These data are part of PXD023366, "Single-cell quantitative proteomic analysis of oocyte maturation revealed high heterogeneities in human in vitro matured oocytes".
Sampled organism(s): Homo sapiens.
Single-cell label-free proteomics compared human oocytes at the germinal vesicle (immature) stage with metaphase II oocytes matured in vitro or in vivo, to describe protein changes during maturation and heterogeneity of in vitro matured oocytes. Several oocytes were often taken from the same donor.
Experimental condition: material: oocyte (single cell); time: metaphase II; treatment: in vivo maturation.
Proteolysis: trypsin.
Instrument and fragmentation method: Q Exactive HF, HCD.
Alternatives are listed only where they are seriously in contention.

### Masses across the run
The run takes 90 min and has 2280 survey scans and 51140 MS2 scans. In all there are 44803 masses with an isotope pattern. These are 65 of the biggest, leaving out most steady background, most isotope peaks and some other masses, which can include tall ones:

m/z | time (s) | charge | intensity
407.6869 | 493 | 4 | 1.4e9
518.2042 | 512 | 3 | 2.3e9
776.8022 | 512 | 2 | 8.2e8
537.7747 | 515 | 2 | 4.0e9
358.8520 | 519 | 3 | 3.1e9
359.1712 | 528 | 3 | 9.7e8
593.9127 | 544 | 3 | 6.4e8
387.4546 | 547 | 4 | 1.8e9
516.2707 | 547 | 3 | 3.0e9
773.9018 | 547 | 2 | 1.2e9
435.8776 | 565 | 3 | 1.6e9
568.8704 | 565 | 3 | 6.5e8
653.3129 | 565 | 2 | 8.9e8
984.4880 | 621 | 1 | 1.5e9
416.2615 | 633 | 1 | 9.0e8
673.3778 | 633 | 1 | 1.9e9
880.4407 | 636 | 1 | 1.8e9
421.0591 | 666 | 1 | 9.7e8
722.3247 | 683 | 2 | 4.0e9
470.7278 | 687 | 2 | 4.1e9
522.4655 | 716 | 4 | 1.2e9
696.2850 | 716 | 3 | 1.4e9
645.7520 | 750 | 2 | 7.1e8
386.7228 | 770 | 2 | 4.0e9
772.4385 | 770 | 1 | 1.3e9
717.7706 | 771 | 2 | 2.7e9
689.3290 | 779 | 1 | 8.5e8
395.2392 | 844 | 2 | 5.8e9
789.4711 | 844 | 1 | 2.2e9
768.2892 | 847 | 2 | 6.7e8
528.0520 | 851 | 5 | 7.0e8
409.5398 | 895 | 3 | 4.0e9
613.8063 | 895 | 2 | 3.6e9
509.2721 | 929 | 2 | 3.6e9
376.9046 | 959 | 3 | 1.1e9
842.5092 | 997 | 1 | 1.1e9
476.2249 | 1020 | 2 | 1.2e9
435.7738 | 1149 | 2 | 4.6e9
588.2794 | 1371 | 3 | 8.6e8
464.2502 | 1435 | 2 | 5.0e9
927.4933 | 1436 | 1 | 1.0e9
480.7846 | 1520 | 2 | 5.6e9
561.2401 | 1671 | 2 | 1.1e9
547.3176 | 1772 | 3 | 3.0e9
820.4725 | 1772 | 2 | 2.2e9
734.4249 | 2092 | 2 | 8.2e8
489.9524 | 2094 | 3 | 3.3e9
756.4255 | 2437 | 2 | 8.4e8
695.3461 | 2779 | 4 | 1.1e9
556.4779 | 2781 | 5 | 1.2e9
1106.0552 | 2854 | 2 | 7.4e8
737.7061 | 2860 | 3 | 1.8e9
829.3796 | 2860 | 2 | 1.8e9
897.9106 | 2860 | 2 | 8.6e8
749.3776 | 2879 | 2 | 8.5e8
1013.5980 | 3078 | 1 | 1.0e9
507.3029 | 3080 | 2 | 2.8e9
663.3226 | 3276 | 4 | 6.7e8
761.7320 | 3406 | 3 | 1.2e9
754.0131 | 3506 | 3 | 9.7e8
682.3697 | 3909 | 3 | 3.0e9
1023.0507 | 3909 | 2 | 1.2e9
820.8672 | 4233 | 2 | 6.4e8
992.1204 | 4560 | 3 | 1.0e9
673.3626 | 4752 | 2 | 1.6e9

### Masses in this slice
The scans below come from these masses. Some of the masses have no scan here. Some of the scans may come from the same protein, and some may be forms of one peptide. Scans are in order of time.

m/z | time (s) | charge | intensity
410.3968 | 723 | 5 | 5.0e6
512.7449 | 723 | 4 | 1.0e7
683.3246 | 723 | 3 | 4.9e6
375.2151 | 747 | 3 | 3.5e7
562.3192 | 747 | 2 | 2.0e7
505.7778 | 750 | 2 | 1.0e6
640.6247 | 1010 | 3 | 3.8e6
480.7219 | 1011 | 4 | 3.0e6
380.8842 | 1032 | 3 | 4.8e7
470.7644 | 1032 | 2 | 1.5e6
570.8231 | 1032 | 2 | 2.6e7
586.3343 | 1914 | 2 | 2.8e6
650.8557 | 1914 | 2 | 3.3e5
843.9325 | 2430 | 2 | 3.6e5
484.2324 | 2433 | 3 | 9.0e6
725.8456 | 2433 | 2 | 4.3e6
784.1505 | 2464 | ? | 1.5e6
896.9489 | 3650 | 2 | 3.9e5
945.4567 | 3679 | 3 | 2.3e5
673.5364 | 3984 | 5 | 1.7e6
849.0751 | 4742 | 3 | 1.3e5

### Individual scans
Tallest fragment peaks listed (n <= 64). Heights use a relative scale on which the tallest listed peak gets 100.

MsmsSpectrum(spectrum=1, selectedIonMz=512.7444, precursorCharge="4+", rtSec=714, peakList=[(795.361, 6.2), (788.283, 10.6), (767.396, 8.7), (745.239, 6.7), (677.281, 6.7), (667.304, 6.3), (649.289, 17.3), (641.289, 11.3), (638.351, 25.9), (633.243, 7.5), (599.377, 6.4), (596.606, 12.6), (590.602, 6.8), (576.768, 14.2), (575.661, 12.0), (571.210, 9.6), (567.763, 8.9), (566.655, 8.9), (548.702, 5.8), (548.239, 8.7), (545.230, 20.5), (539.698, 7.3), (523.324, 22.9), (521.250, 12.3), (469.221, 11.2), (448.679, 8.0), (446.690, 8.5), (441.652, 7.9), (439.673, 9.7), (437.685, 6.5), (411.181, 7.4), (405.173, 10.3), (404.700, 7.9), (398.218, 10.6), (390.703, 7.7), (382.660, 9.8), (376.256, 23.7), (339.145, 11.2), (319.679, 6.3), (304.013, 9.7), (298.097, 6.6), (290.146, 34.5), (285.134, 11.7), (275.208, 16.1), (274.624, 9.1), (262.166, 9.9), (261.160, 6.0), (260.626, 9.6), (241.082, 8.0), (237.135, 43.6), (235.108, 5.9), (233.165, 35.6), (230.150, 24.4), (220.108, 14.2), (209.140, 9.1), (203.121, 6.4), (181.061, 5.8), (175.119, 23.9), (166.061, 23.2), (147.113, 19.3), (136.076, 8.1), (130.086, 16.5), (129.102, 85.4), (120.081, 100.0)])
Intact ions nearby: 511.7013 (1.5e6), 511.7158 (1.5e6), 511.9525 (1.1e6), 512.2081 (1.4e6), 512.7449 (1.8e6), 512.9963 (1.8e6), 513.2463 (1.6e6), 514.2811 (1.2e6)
Peak assignments:
- 120.081: F immonium
- 129.102: y1-H2O
- 130.086: y1-NH3
- 147.113: y1
- 233.165: a2
- 261.160: b2
- 262.166: y4++
- 275.208: y2
- 319.679: y5++
- 376.256: y3
- 398.218: b3
- 404.700: b6++
- 411.181: int HC(+57.02)L
- 469.221: b7++
- 523.324: y4
- 548.239: int HC(+57.02)LH
- 567.763: b9-H2O++
- 576.768: b9++
- 596.606: y14+++
- 638.351: y5
- 641.289: b10++
- 767.396: y6
Peptide: LFHC(+57.02)LHESQEEDFTKK - 99%

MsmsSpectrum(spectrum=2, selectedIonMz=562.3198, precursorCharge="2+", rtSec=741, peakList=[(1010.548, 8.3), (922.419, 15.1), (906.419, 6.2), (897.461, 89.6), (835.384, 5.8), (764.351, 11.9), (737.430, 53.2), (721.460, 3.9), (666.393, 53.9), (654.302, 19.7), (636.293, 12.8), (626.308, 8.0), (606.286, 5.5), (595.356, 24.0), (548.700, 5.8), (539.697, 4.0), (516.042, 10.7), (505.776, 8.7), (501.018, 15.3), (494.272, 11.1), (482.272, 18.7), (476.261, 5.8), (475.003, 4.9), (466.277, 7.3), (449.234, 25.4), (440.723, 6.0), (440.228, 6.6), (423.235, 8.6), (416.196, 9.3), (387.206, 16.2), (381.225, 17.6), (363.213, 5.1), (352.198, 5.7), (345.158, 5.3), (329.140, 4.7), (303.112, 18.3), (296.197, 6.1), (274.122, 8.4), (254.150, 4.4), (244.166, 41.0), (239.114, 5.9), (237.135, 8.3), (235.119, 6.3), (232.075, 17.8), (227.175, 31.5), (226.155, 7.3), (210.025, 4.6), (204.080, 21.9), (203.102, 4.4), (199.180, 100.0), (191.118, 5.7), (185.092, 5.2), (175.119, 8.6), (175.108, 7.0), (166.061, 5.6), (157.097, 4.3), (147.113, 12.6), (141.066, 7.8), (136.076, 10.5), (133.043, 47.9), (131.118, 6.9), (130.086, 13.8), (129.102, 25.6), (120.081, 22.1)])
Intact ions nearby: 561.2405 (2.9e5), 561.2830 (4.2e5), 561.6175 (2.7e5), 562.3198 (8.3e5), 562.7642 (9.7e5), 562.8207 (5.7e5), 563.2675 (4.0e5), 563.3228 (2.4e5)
Peak assignments:
- 129.102: y1-H2O
- 130.086: y1-NH3
- 133.043: C(cam) immonium
- 147.113: y1
- 199.180: a2
- 204.080: int C(+57.02)A-CO
- 226.155: y2-H2O
- 227.175: b2
- 232.075: int C(+57.02)A
- 235.119: int HP
- 239.114: int TH
- 244.166: y2
- 274.122: int LC(+57.02)
- 303.112: int C(+57.02)AA
- 345.158: int LC(+57.02)A
- 352.198: int LTH
- 363.213: y3-H2O
- 381.225: y3
- 387.206: b3
- 416.196: int LC(+57.02)AA
- 423.235: int ALTH
- 440.228: b4-H2O
- 440.723: y8-NH3++
- 449.234: y8++
- 482.272: y4
- 505.776: y9++
- 595.356: y5
- 666.393: y6
- 737.430: y7
- 897.461: y8
- 1010.548: y9
Peptide: LLC(+57.02)AALTHPK - 99%

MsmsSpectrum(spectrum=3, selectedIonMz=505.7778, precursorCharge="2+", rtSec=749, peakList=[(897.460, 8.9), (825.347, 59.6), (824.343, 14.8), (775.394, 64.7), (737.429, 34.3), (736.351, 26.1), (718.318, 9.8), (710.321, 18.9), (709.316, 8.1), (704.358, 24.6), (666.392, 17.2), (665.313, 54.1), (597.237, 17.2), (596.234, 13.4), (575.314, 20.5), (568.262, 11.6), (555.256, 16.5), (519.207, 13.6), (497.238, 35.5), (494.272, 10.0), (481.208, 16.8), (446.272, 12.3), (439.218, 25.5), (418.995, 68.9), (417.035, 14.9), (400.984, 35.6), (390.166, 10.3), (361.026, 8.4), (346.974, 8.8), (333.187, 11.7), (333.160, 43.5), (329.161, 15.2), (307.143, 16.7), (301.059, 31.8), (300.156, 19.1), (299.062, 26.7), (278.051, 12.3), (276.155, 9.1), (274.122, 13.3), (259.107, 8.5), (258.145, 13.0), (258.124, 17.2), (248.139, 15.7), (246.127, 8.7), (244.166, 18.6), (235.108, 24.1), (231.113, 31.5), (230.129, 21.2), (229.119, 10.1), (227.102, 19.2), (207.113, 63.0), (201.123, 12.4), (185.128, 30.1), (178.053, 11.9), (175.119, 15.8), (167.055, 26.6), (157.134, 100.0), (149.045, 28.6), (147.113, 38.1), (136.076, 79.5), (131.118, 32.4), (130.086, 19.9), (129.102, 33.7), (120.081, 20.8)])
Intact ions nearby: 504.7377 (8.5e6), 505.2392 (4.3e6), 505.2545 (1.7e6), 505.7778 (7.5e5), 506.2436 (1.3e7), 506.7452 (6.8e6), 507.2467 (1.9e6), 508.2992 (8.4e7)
Against scan 2, this peptide measures about 113.08 Da lighter. The peaks in common include that scan's y1, y2, y6, y7 and y8. Moved by the same mass: scan 2's b3 to 274.122 (b2 here).
Peak assignments:
- 129.102: y1-H2O
- 130.086: y1-NH3
- 147.113: y1
- 244.166: y2
- 246.127: a2
- 274.122: b2
- 666.392: y6
- 737.429: y7
- 897.460: y8
Peptide: LC(+57.02)AALTHPK - 75%

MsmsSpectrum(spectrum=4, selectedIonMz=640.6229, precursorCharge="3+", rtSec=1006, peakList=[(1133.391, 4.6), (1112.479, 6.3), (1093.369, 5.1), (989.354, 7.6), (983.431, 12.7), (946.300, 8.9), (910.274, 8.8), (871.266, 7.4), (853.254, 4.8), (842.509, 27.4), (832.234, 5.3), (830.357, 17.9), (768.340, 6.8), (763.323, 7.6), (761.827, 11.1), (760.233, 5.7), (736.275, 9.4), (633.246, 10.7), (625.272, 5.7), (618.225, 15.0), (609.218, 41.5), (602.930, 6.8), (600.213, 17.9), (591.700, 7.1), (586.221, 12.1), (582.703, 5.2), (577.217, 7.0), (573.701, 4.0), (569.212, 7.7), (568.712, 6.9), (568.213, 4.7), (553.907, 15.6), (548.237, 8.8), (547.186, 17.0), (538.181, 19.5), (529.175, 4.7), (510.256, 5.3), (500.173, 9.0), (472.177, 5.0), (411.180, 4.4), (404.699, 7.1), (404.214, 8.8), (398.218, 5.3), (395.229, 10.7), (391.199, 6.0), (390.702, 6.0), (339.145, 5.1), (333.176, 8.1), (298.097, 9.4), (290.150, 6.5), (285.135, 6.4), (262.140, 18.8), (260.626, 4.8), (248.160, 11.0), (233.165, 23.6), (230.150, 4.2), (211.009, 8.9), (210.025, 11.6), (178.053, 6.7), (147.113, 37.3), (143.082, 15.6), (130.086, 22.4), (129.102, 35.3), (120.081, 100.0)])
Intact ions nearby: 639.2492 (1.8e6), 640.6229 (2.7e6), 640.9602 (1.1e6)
Against scan 1, this peptide measures about 128.10 Da lighter. Shared peaks include that scan's b3, b6++ and y1. Shifted by that mass, divided by the ion's charge: that scan's y3 to 248.160 (y2 here), y4 to 395.229 (y3 here), y5 to 510.256 (y4 here), y14+++ to 553.907 (y13+++ here).
Peak assignments:
- 120.081: F immonium
- 129.102: y1-H2O
- 130.086: y1-NH3
- 147.113: y1
- 230.150: y2-H2O
- 233.165: a2
- 248.160: y2
- 395.229: y3
- 398.218: b3
- 404.699: b6++
- 411.180: int HC(+57.02)L
- 510.256: y4
- 548.237: int HC(+57.02)LH
- 553.907: y13+++
- 602.930: y14+++
- 625.272: y10++
- 761.827: y12++
- 763.323: b12++
- 768.340: y6
- 830.357: y13++
- 983.431: y8
- 1112.479: y9
Peptide: LFHC(+57.02)LHESQEEDFTK - 99%

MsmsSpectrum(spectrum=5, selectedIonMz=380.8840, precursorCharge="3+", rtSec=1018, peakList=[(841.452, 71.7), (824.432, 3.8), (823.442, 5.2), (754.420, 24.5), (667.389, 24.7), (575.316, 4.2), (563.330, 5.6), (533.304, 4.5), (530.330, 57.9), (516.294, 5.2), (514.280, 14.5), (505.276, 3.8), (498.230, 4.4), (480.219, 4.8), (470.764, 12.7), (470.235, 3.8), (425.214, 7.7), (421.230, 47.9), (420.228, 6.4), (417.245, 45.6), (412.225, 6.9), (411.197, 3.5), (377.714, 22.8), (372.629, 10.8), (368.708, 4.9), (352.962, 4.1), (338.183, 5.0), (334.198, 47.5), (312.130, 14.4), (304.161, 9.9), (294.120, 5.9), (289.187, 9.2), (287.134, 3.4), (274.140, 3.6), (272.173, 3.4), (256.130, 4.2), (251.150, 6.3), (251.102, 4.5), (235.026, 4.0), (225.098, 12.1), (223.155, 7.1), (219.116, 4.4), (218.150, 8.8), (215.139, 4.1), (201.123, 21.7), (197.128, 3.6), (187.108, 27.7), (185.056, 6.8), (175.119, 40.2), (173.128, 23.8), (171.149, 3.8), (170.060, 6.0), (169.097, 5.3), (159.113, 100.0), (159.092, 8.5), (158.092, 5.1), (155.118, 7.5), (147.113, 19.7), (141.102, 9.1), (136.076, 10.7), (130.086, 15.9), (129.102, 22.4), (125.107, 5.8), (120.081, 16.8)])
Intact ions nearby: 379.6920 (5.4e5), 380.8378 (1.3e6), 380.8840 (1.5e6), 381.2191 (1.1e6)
Peak assignments:
- 158.092: y1-NH3
- 159.113: int SV-CO
- 169.097: int SV-H2O
- 173.128: a2
- 175.119: y1
- 187.108: int SV
- 201.123: b2
- 223.155: int HI-CO
- 225.098: int SH
- 251.150: int HI
- 256.130: int SVS-H2O
- 274.140: int SVS
- 287.134: y2-NH3
- 294.120: int SSH-H2O
- 304.161: y2
- 312.130: int SSH
- 334.198: y5++
- 338.183: int SHI
- 368.708: y6-H2O++
- 377.714: y6++
- 411.197: int VSSH
- 412.225: y7-H2O++
- 417.245: y3
- 421.230: y7++
- 425.214: int SSHI
- 470.764: y8++
- 505.276: y9-H2O++
- 514.280: y9++
- 530.330: y4
- 667.389: y5
- 754.420: y6
- 823.442: y7-H2O
- 824.432: y7-NH3
- 841.452: y7
Peptide: LSVSSHILER - 99%

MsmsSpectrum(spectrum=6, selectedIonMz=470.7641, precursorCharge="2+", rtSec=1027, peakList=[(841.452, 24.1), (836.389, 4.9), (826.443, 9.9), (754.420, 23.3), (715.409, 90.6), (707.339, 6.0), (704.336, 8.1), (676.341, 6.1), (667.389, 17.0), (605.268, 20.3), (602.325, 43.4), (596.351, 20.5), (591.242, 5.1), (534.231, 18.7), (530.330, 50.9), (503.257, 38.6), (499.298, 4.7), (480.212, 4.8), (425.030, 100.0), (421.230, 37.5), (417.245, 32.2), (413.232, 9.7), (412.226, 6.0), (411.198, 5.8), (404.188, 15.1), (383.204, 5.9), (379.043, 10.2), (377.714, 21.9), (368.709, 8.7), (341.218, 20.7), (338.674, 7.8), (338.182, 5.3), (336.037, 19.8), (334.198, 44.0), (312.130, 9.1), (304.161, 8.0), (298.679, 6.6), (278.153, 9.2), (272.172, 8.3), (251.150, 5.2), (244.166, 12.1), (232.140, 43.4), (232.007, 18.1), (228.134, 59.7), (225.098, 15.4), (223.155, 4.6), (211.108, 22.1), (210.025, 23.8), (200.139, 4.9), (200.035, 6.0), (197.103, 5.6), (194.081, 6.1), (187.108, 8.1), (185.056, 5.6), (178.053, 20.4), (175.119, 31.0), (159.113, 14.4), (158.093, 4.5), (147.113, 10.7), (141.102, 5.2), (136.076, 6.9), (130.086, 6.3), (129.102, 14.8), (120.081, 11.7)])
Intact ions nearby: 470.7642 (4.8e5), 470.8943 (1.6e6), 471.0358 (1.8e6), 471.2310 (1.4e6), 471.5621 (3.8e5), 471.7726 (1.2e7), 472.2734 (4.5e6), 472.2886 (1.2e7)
Against scan 5, the neutral mass is about 200.12 Da lighter. The two peak together, so the shorter may have broken off the longer in the ion source. Recurring here: scan 5's y3, y4, y5, y5++, y6, y6++, y7 and y7++.
Peak assignments:
- 158.093: y1-NH3
- 159.113: a2
- 175.119: y1
- 187.108: b2
- 304.161: y2
- 312.130: int SSH
- 334.198: y5++
- 338.182: int SHI
- 368.709: y6-H2O++
- 377.714: y6++
- 383.204: a4
- 411.198: b4
- 412.226: y7-H2O++
- 417.245: y3
- 421.230: y7++
- 530.330: y4
- 667.389: y5
- 754.420: y6
- 841.452: y7
Peptide: VSSHILER - 99%

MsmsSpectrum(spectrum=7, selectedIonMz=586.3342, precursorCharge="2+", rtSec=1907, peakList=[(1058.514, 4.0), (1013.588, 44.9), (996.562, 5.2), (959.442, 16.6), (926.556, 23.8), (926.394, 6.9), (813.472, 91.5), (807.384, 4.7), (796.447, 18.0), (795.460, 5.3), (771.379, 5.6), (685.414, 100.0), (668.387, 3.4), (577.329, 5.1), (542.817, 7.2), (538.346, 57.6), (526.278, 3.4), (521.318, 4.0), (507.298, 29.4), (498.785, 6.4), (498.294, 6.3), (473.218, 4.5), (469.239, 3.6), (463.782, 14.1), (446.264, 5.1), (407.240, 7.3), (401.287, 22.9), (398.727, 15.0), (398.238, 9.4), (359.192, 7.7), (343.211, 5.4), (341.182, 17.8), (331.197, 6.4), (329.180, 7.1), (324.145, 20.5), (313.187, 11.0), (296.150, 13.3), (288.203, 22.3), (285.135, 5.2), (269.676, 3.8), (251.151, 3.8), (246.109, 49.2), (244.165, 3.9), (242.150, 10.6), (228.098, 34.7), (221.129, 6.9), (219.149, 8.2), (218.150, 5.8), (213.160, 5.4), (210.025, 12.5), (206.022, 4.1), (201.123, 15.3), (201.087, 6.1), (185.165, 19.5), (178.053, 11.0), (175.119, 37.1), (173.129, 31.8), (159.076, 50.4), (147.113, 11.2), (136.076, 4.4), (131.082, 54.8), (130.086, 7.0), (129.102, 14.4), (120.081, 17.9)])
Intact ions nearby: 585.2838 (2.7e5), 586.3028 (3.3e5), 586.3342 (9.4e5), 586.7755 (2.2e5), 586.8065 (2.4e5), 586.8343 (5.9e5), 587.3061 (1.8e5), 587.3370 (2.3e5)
Peak assignments:
- 120.081: F immonium
- 131.082: a2
- 159.076: b2
- 173.129: int SL-CO
- 175.119: y1
- 201.123: int SL
- 228.098: b3-H2O
- 242.150: int LQ
- 246.109: b3
- 251.151: int HI
- 285.135: int FH
- 288.203: y2
- 329.180: int SLQ
- 331.197: a4
- 341.182: b4-H2O
- 343.211: y5++
- 359.192: b4
- 398.727: y6-NH3++
- 401.287: y3
- 407.240: y6++
- 463.782: y7++
- 469.239: b5-H2O
- 498.294: y8-H2O++
- 498.785: y8-NH3++
- 507.298: y8++
- 521.318: y4-NH3
- 526.278: int LQFH
- 538.346: y4
- 542.817: y9++
- 577.329: precursor-H2O++
- 668.387: y5-NH3
- 685.414: y5
- 771.379: b7
- 796.447: y6-NH3
- 813.472: y6
- 926.556: y7
- 996.562: y8-NH3
- 1013.588: y8
Peptide: SASLQFHILR - 99%

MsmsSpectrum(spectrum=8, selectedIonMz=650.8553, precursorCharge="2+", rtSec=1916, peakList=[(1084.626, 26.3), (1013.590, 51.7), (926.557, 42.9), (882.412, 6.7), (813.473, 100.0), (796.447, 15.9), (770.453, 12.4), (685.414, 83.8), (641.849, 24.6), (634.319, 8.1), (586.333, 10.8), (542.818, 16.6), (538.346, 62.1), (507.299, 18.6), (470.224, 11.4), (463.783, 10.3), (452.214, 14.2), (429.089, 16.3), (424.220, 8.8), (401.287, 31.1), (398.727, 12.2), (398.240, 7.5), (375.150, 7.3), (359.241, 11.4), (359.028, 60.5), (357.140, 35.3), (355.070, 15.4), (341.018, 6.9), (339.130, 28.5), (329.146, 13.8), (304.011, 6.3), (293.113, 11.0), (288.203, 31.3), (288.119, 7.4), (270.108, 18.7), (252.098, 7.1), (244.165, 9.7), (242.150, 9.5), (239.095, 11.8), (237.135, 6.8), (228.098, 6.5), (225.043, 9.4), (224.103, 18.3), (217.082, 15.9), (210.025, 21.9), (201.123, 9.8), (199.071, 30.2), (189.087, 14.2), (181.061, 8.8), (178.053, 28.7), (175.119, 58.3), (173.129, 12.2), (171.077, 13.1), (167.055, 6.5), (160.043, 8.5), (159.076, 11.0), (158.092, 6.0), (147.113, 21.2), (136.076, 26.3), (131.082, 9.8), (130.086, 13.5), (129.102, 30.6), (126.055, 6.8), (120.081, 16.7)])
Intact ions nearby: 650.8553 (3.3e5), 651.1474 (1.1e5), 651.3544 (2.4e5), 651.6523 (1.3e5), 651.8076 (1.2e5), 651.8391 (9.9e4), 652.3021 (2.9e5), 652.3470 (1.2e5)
Compared with scan 7, the neutral mass is about 129.04 Da heavier. The two peak together, so the shorter may have broken off the longer in the ion source. Recurring here: scan 7's y4, y5, y6, y7, y7++, y8, y8++ and y9++. Moved by the same mass: that scan's b2 to 288.119 (b3 here), b3 to 375.150 (b4 here).
Peak assignments:
- 120.081: F immonium
- 131.082: int SA-CO
- 158.092: y1-NH3
- 159.076: int SA
- 173.129: int SL-CO
- 175.119: y1
- 189.087: a2
- 199.071: b2-H2O
- 201.123: int SL
- 217.082: b2
- 242.150: int LQ
- 270.108: b3-H2O
- 288.119: b3
- 288.203: y2
- 357.140: b4-H2O
- 375.150: b4
- 398.727: y6-NH3++
- 401.287: y3
- 463.783: y7++
- 470.224: b5-H2O
- 507.299: y8++
- 538.346: y4
- 542.818: y9++
- 586.333: y10++
- 641.849: precursor-H2O++
- 685.414: y5
- 796.447: y6-NH3
- 813.473: y6
- 882.412: b8-H2O
- 926.557: y7
- 1013.590: y8
- 1084.626: y9
Peptide: ESASLQFHILR - 99%

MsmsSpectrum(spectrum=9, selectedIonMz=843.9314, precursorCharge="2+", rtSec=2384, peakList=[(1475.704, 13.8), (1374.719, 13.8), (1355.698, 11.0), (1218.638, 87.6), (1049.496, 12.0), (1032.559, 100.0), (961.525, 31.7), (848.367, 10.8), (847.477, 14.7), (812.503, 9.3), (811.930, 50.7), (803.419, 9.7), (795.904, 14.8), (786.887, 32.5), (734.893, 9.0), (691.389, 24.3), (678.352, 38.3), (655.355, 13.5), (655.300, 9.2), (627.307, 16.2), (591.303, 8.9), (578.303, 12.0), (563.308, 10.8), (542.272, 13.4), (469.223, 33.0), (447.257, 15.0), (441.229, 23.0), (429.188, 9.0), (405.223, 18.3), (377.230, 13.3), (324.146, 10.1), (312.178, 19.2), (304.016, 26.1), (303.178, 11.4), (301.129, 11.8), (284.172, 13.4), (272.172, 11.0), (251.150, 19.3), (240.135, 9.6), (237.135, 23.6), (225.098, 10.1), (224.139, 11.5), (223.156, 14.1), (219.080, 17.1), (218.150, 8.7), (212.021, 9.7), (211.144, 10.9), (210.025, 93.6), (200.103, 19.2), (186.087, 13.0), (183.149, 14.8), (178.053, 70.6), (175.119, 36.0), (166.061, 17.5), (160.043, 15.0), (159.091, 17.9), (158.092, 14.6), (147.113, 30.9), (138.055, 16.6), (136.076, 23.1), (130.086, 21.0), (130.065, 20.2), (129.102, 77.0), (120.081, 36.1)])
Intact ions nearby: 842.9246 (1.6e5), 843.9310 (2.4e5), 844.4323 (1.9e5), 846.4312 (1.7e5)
Peak assignments:
- 120.081: F immonium
- 158.092: y1-NH3
- 159.091: W immonium
- 175.119: y1
- 219.080: b2
- 303.178: y2
- 405.223: b4-CH4SO
- 429.188: int WANG
- 441.229: a4
- 469.223: b4
- 578.303: y4
- 591.303: b5-CH4SO
- 627.307: a5
- 655.300: b5
- 678.352: y11++
- 691.389: y5
- 734.893: y12++
- 811.930: precursor-CH4SO++
- 847.477: y7
- 961.525: y8
- 1032.559: y9
- 1218.638: y10
- 1355.698: y11
Peptide: AM(+15.99)LHWANGVLFQQR - 99%

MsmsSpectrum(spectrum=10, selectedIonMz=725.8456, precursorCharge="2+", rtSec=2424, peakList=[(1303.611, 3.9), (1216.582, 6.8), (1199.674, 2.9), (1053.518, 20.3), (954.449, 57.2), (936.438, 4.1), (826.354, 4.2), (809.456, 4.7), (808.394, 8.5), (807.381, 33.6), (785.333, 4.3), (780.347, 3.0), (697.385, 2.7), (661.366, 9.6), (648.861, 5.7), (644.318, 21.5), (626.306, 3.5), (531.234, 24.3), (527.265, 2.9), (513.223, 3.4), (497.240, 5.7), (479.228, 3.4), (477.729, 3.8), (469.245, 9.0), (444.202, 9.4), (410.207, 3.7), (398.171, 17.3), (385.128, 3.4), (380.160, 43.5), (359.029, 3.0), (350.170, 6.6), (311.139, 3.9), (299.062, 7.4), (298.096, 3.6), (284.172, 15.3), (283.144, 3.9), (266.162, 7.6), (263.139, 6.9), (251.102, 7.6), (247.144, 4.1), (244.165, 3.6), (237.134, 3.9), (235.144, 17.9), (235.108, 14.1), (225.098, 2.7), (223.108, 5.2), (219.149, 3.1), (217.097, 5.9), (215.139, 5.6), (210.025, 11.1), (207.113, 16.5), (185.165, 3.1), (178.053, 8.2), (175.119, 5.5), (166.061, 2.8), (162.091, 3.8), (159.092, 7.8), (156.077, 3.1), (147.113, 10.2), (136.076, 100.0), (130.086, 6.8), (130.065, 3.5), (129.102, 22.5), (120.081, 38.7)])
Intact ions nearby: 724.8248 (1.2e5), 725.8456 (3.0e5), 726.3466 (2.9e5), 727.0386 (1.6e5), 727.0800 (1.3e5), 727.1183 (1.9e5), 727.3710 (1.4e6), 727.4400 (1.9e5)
Peak assignments:
- 120.081: F immonium
- 129.102: y1-H2O
- 130.086: y1-NH3
- 136.076: Y immonium
- 147.113: y1
- 207.113: a2
- 217.097: b2-H2O
- 219.149: int VF-CO
- 223.108: int SY-CO
- 235.108: b2
- 235.144: int YV-CO
- 247.144: int VF
- 251.102: int SY
- 263.139: int YV
- 266.162: y2-H2O
- 283.144: int FY-CO
- 284.172: y2
- 298.096: int C(+57.02)H
- 311.139: int FY
- 350.170: int SYV
- 380.160: b3-H2O
- 385.128: int SC(+57.02)H
- 398.171: b3
- 410.207: int YVF
- 444.202: y3
- 469.245: a4
- 477.729: y7++
- 479.228: b4-H2O
- 497.240: b4
- 513.223: y4-H2O
- 527.265: y8++
- 531.234: y4
- 936.438: y7-H2O
- 954.449: y7
- 1053.518: y8
- 1216.582: y9
- 1303.611: y10
Peptide: FSYVFYLSC(+57.02)HK - 99%

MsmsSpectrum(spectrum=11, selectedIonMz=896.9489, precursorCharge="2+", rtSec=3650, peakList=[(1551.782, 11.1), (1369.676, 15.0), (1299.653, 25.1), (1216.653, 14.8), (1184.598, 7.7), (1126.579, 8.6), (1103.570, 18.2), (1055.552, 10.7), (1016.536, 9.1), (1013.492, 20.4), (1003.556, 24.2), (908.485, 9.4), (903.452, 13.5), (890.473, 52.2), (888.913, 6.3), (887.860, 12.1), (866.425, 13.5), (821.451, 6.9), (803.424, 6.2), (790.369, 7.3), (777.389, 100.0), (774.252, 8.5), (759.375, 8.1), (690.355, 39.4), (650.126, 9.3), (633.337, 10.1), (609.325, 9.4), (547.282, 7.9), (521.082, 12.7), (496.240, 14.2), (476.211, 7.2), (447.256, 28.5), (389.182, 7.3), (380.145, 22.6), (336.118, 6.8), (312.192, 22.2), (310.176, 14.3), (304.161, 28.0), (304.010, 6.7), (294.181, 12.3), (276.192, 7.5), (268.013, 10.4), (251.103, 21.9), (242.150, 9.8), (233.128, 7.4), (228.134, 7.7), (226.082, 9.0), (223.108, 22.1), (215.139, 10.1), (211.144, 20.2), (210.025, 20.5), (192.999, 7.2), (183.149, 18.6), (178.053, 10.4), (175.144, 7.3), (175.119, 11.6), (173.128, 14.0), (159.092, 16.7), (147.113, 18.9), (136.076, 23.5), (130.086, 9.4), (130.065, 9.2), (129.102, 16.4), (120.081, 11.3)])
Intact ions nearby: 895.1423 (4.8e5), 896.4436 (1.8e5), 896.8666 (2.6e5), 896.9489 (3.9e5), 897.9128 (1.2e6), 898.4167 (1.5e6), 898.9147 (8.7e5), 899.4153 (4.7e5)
Peak assignments:
- 136.076: Y immonium
- 175.119: y1
- 242.150: b2
- 336.118: int DGY
- 547.282: y5
- 759.375: b7-H2O
- 790.369: y7
- 903.452: y8
- 1016.536: y9
- 1103.570: y10
- 1216.653: y11
Peptide: IQDGYLSLLQDSGEVR - 90%

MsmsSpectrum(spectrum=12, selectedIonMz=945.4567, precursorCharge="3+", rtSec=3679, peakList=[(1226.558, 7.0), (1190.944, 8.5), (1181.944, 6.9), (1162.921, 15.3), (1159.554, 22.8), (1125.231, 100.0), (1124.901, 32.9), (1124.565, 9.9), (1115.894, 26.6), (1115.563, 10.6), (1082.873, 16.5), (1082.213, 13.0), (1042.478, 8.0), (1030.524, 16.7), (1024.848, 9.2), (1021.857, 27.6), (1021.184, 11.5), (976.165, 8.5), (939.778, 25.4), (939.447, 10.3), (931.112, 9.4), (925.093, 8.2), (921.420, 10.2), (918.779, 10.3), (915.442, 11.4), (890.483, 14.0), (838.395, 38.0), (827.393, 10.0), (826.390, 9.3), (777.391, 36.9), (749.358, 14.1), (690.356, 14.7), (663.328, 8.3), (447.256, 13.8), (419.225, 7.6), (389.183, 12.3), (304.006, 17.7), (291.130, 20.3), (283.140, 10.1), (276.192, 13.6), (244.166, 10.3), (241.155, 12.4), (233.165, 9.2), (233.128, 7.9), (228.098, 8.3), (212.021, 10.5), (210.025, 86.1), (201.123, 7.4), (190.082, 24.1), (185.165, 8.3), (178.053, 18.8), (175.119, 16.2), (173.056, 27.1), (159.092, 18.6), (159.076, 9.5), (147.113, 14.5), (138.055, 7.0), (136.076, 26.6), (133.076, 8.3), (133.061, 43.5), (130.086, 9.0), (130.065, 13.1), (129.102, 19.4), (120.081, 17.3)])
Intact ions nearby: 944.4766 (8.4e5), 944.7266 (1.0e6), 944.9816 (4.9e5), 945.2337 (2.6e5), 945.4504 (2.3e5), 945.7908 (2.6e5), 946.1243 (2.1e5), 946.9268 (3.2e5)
Peak assignments:
- 120.081: F immonium
- 175.119: y1
- 233.165: a2
- 827.393: y15++
- 939.447: precursor-H2O+++
- 939.778: precursor-NH3+++
Peptide: FLC(+57.02)EALGRPDGNLQSLNLSGC(+57.02)SFTR + a sodium ion in place of a proton (+21.982 Da) (site open) - 35%

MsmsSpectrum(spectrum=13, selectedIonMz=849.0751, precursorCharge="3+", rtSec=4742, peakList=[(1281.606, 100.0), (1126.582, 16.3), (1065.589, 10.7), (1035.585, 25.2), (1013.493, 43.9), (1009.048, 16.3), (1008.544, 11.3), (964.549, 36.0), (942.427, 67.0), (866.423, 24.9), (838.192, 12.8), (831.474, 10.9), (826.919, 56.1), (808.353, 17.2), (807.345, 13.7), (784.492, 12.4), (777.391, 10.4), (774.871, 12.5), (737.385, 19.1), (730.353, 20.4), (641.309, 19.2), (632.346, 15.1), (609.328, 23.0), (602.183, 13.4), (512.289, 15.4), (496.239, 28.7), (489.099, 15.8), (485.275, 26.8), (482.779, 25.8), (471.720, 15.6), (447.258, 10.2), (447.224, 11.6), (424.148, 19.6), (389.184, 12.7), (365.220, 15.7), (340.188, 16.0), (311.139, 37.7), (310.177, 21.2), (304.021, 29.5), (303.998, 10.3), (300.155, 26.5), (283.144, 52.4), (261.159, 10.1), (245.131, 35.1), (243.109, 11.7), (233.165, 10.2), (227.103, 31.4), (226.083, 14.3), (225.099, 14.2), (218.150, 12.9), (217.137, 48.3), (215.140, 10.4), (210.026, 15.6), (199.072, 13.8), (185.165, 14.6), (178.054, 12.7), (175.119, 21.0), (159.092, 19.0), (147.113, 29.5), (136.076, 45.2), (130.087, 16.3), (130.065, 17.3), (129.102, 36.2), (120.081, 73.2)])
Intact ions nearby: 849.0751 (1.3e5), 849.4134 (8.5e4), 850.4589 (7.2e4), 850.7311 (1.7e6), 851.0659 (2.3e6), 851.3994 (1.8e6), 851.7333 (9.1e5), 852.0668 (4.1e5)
Peak assignments:
- 120.081: F immonium
- 175.119: y1
- 217.137: a2
- 245.131: b2
- 300.155: int ELG
- 340.188: int PEL
- 471.720: y8++
- 641.309: y11++
- 730.353: y6
- 942.427: y8
- 1281.606: y11
Peptide: MIMFLDELGNVPELPDTTEHSR picked at isotope +1 - 50%; MIMFLDELGN(+0.98)VPELPDTTEHSR - 5%
The 1 Da shift has two readings: isotope or deamidation.

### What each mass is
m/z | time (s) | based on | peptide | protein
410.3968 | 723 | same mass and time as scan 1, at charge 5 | LFHC(+57.02)LHESQEEDFTKK | NLRP13
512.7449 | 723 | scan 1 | LFHC(+57.02)LHESQEEDFTKK | NLRP13
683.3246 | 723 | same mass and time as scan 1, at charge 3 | LFHC(+57.02)LHESQEEDFTKK | NLRP13
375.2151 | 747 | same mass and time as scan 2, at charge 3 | LLC(+57.02)AALTHPK | NLRP13
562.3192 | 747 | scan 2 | LLC(+57.02)AALTHPK | NLRP13
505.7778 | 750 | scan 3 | LC(+57.02)AALTHPK (uncertain) | NLRP13, if the peptide is right
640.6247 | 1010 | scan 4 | LFHC(+57.02)LHESQEEDFTK | NLRP13
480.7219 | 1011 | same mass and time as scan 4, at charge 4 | LFHC(+57.02)LHESQEEDFTK | NLRP13
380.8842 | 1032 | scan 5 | LSVSSHILER | NLRP13
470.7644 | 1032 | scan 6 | VSSHILER | NLRP13
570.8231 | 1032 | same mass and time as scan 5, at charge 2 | LSVSSHILER | NLRP13
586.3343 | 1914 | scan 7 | SASLQFHILR | NLRP13
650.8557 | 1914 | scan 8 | ESASLQFHILR | NLRP13
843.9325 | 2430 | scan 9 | AM(+15.99)LHWANGVLFQQR | NLRP13
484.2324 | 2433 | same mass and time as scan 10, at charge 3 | FSYVFYLSC(+57.02)HK | NLRP13
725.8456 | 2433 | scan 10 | FSYVFYLSC(+57.02)HK | NLRP13
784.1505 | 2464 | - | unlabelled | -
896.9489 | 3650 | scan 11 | IQDGYLSLLQDSGEVR | EIF5A
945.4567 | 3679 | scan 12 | FLC(+57.02)EALGRPDGNLQSLNLSGC(+57.02)SFTR, carrying a sodium ion in place of a proton (+21.982 Da) at an undetermined site (only a guess) | NLRP13, if the peptide is right
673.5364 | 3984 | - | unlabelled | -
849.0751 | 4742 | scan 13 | MIMFLDELGNVPELPDTTEHSR picked at isotope +1 (uncertain) | RASA1, if the peptide is right

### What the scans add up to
- Scans 1, 2, 4, 5, 6, 7, 8, 9 and 10: 9 peptides of NACHT, LRR and PYD domains-containing protein 13 (NLRP13, Q86W25). These scans cover residues 248-272, 627-653, 689-698 and 857-866 of its 1043 residues. Scans 3 and 12 may belong here too.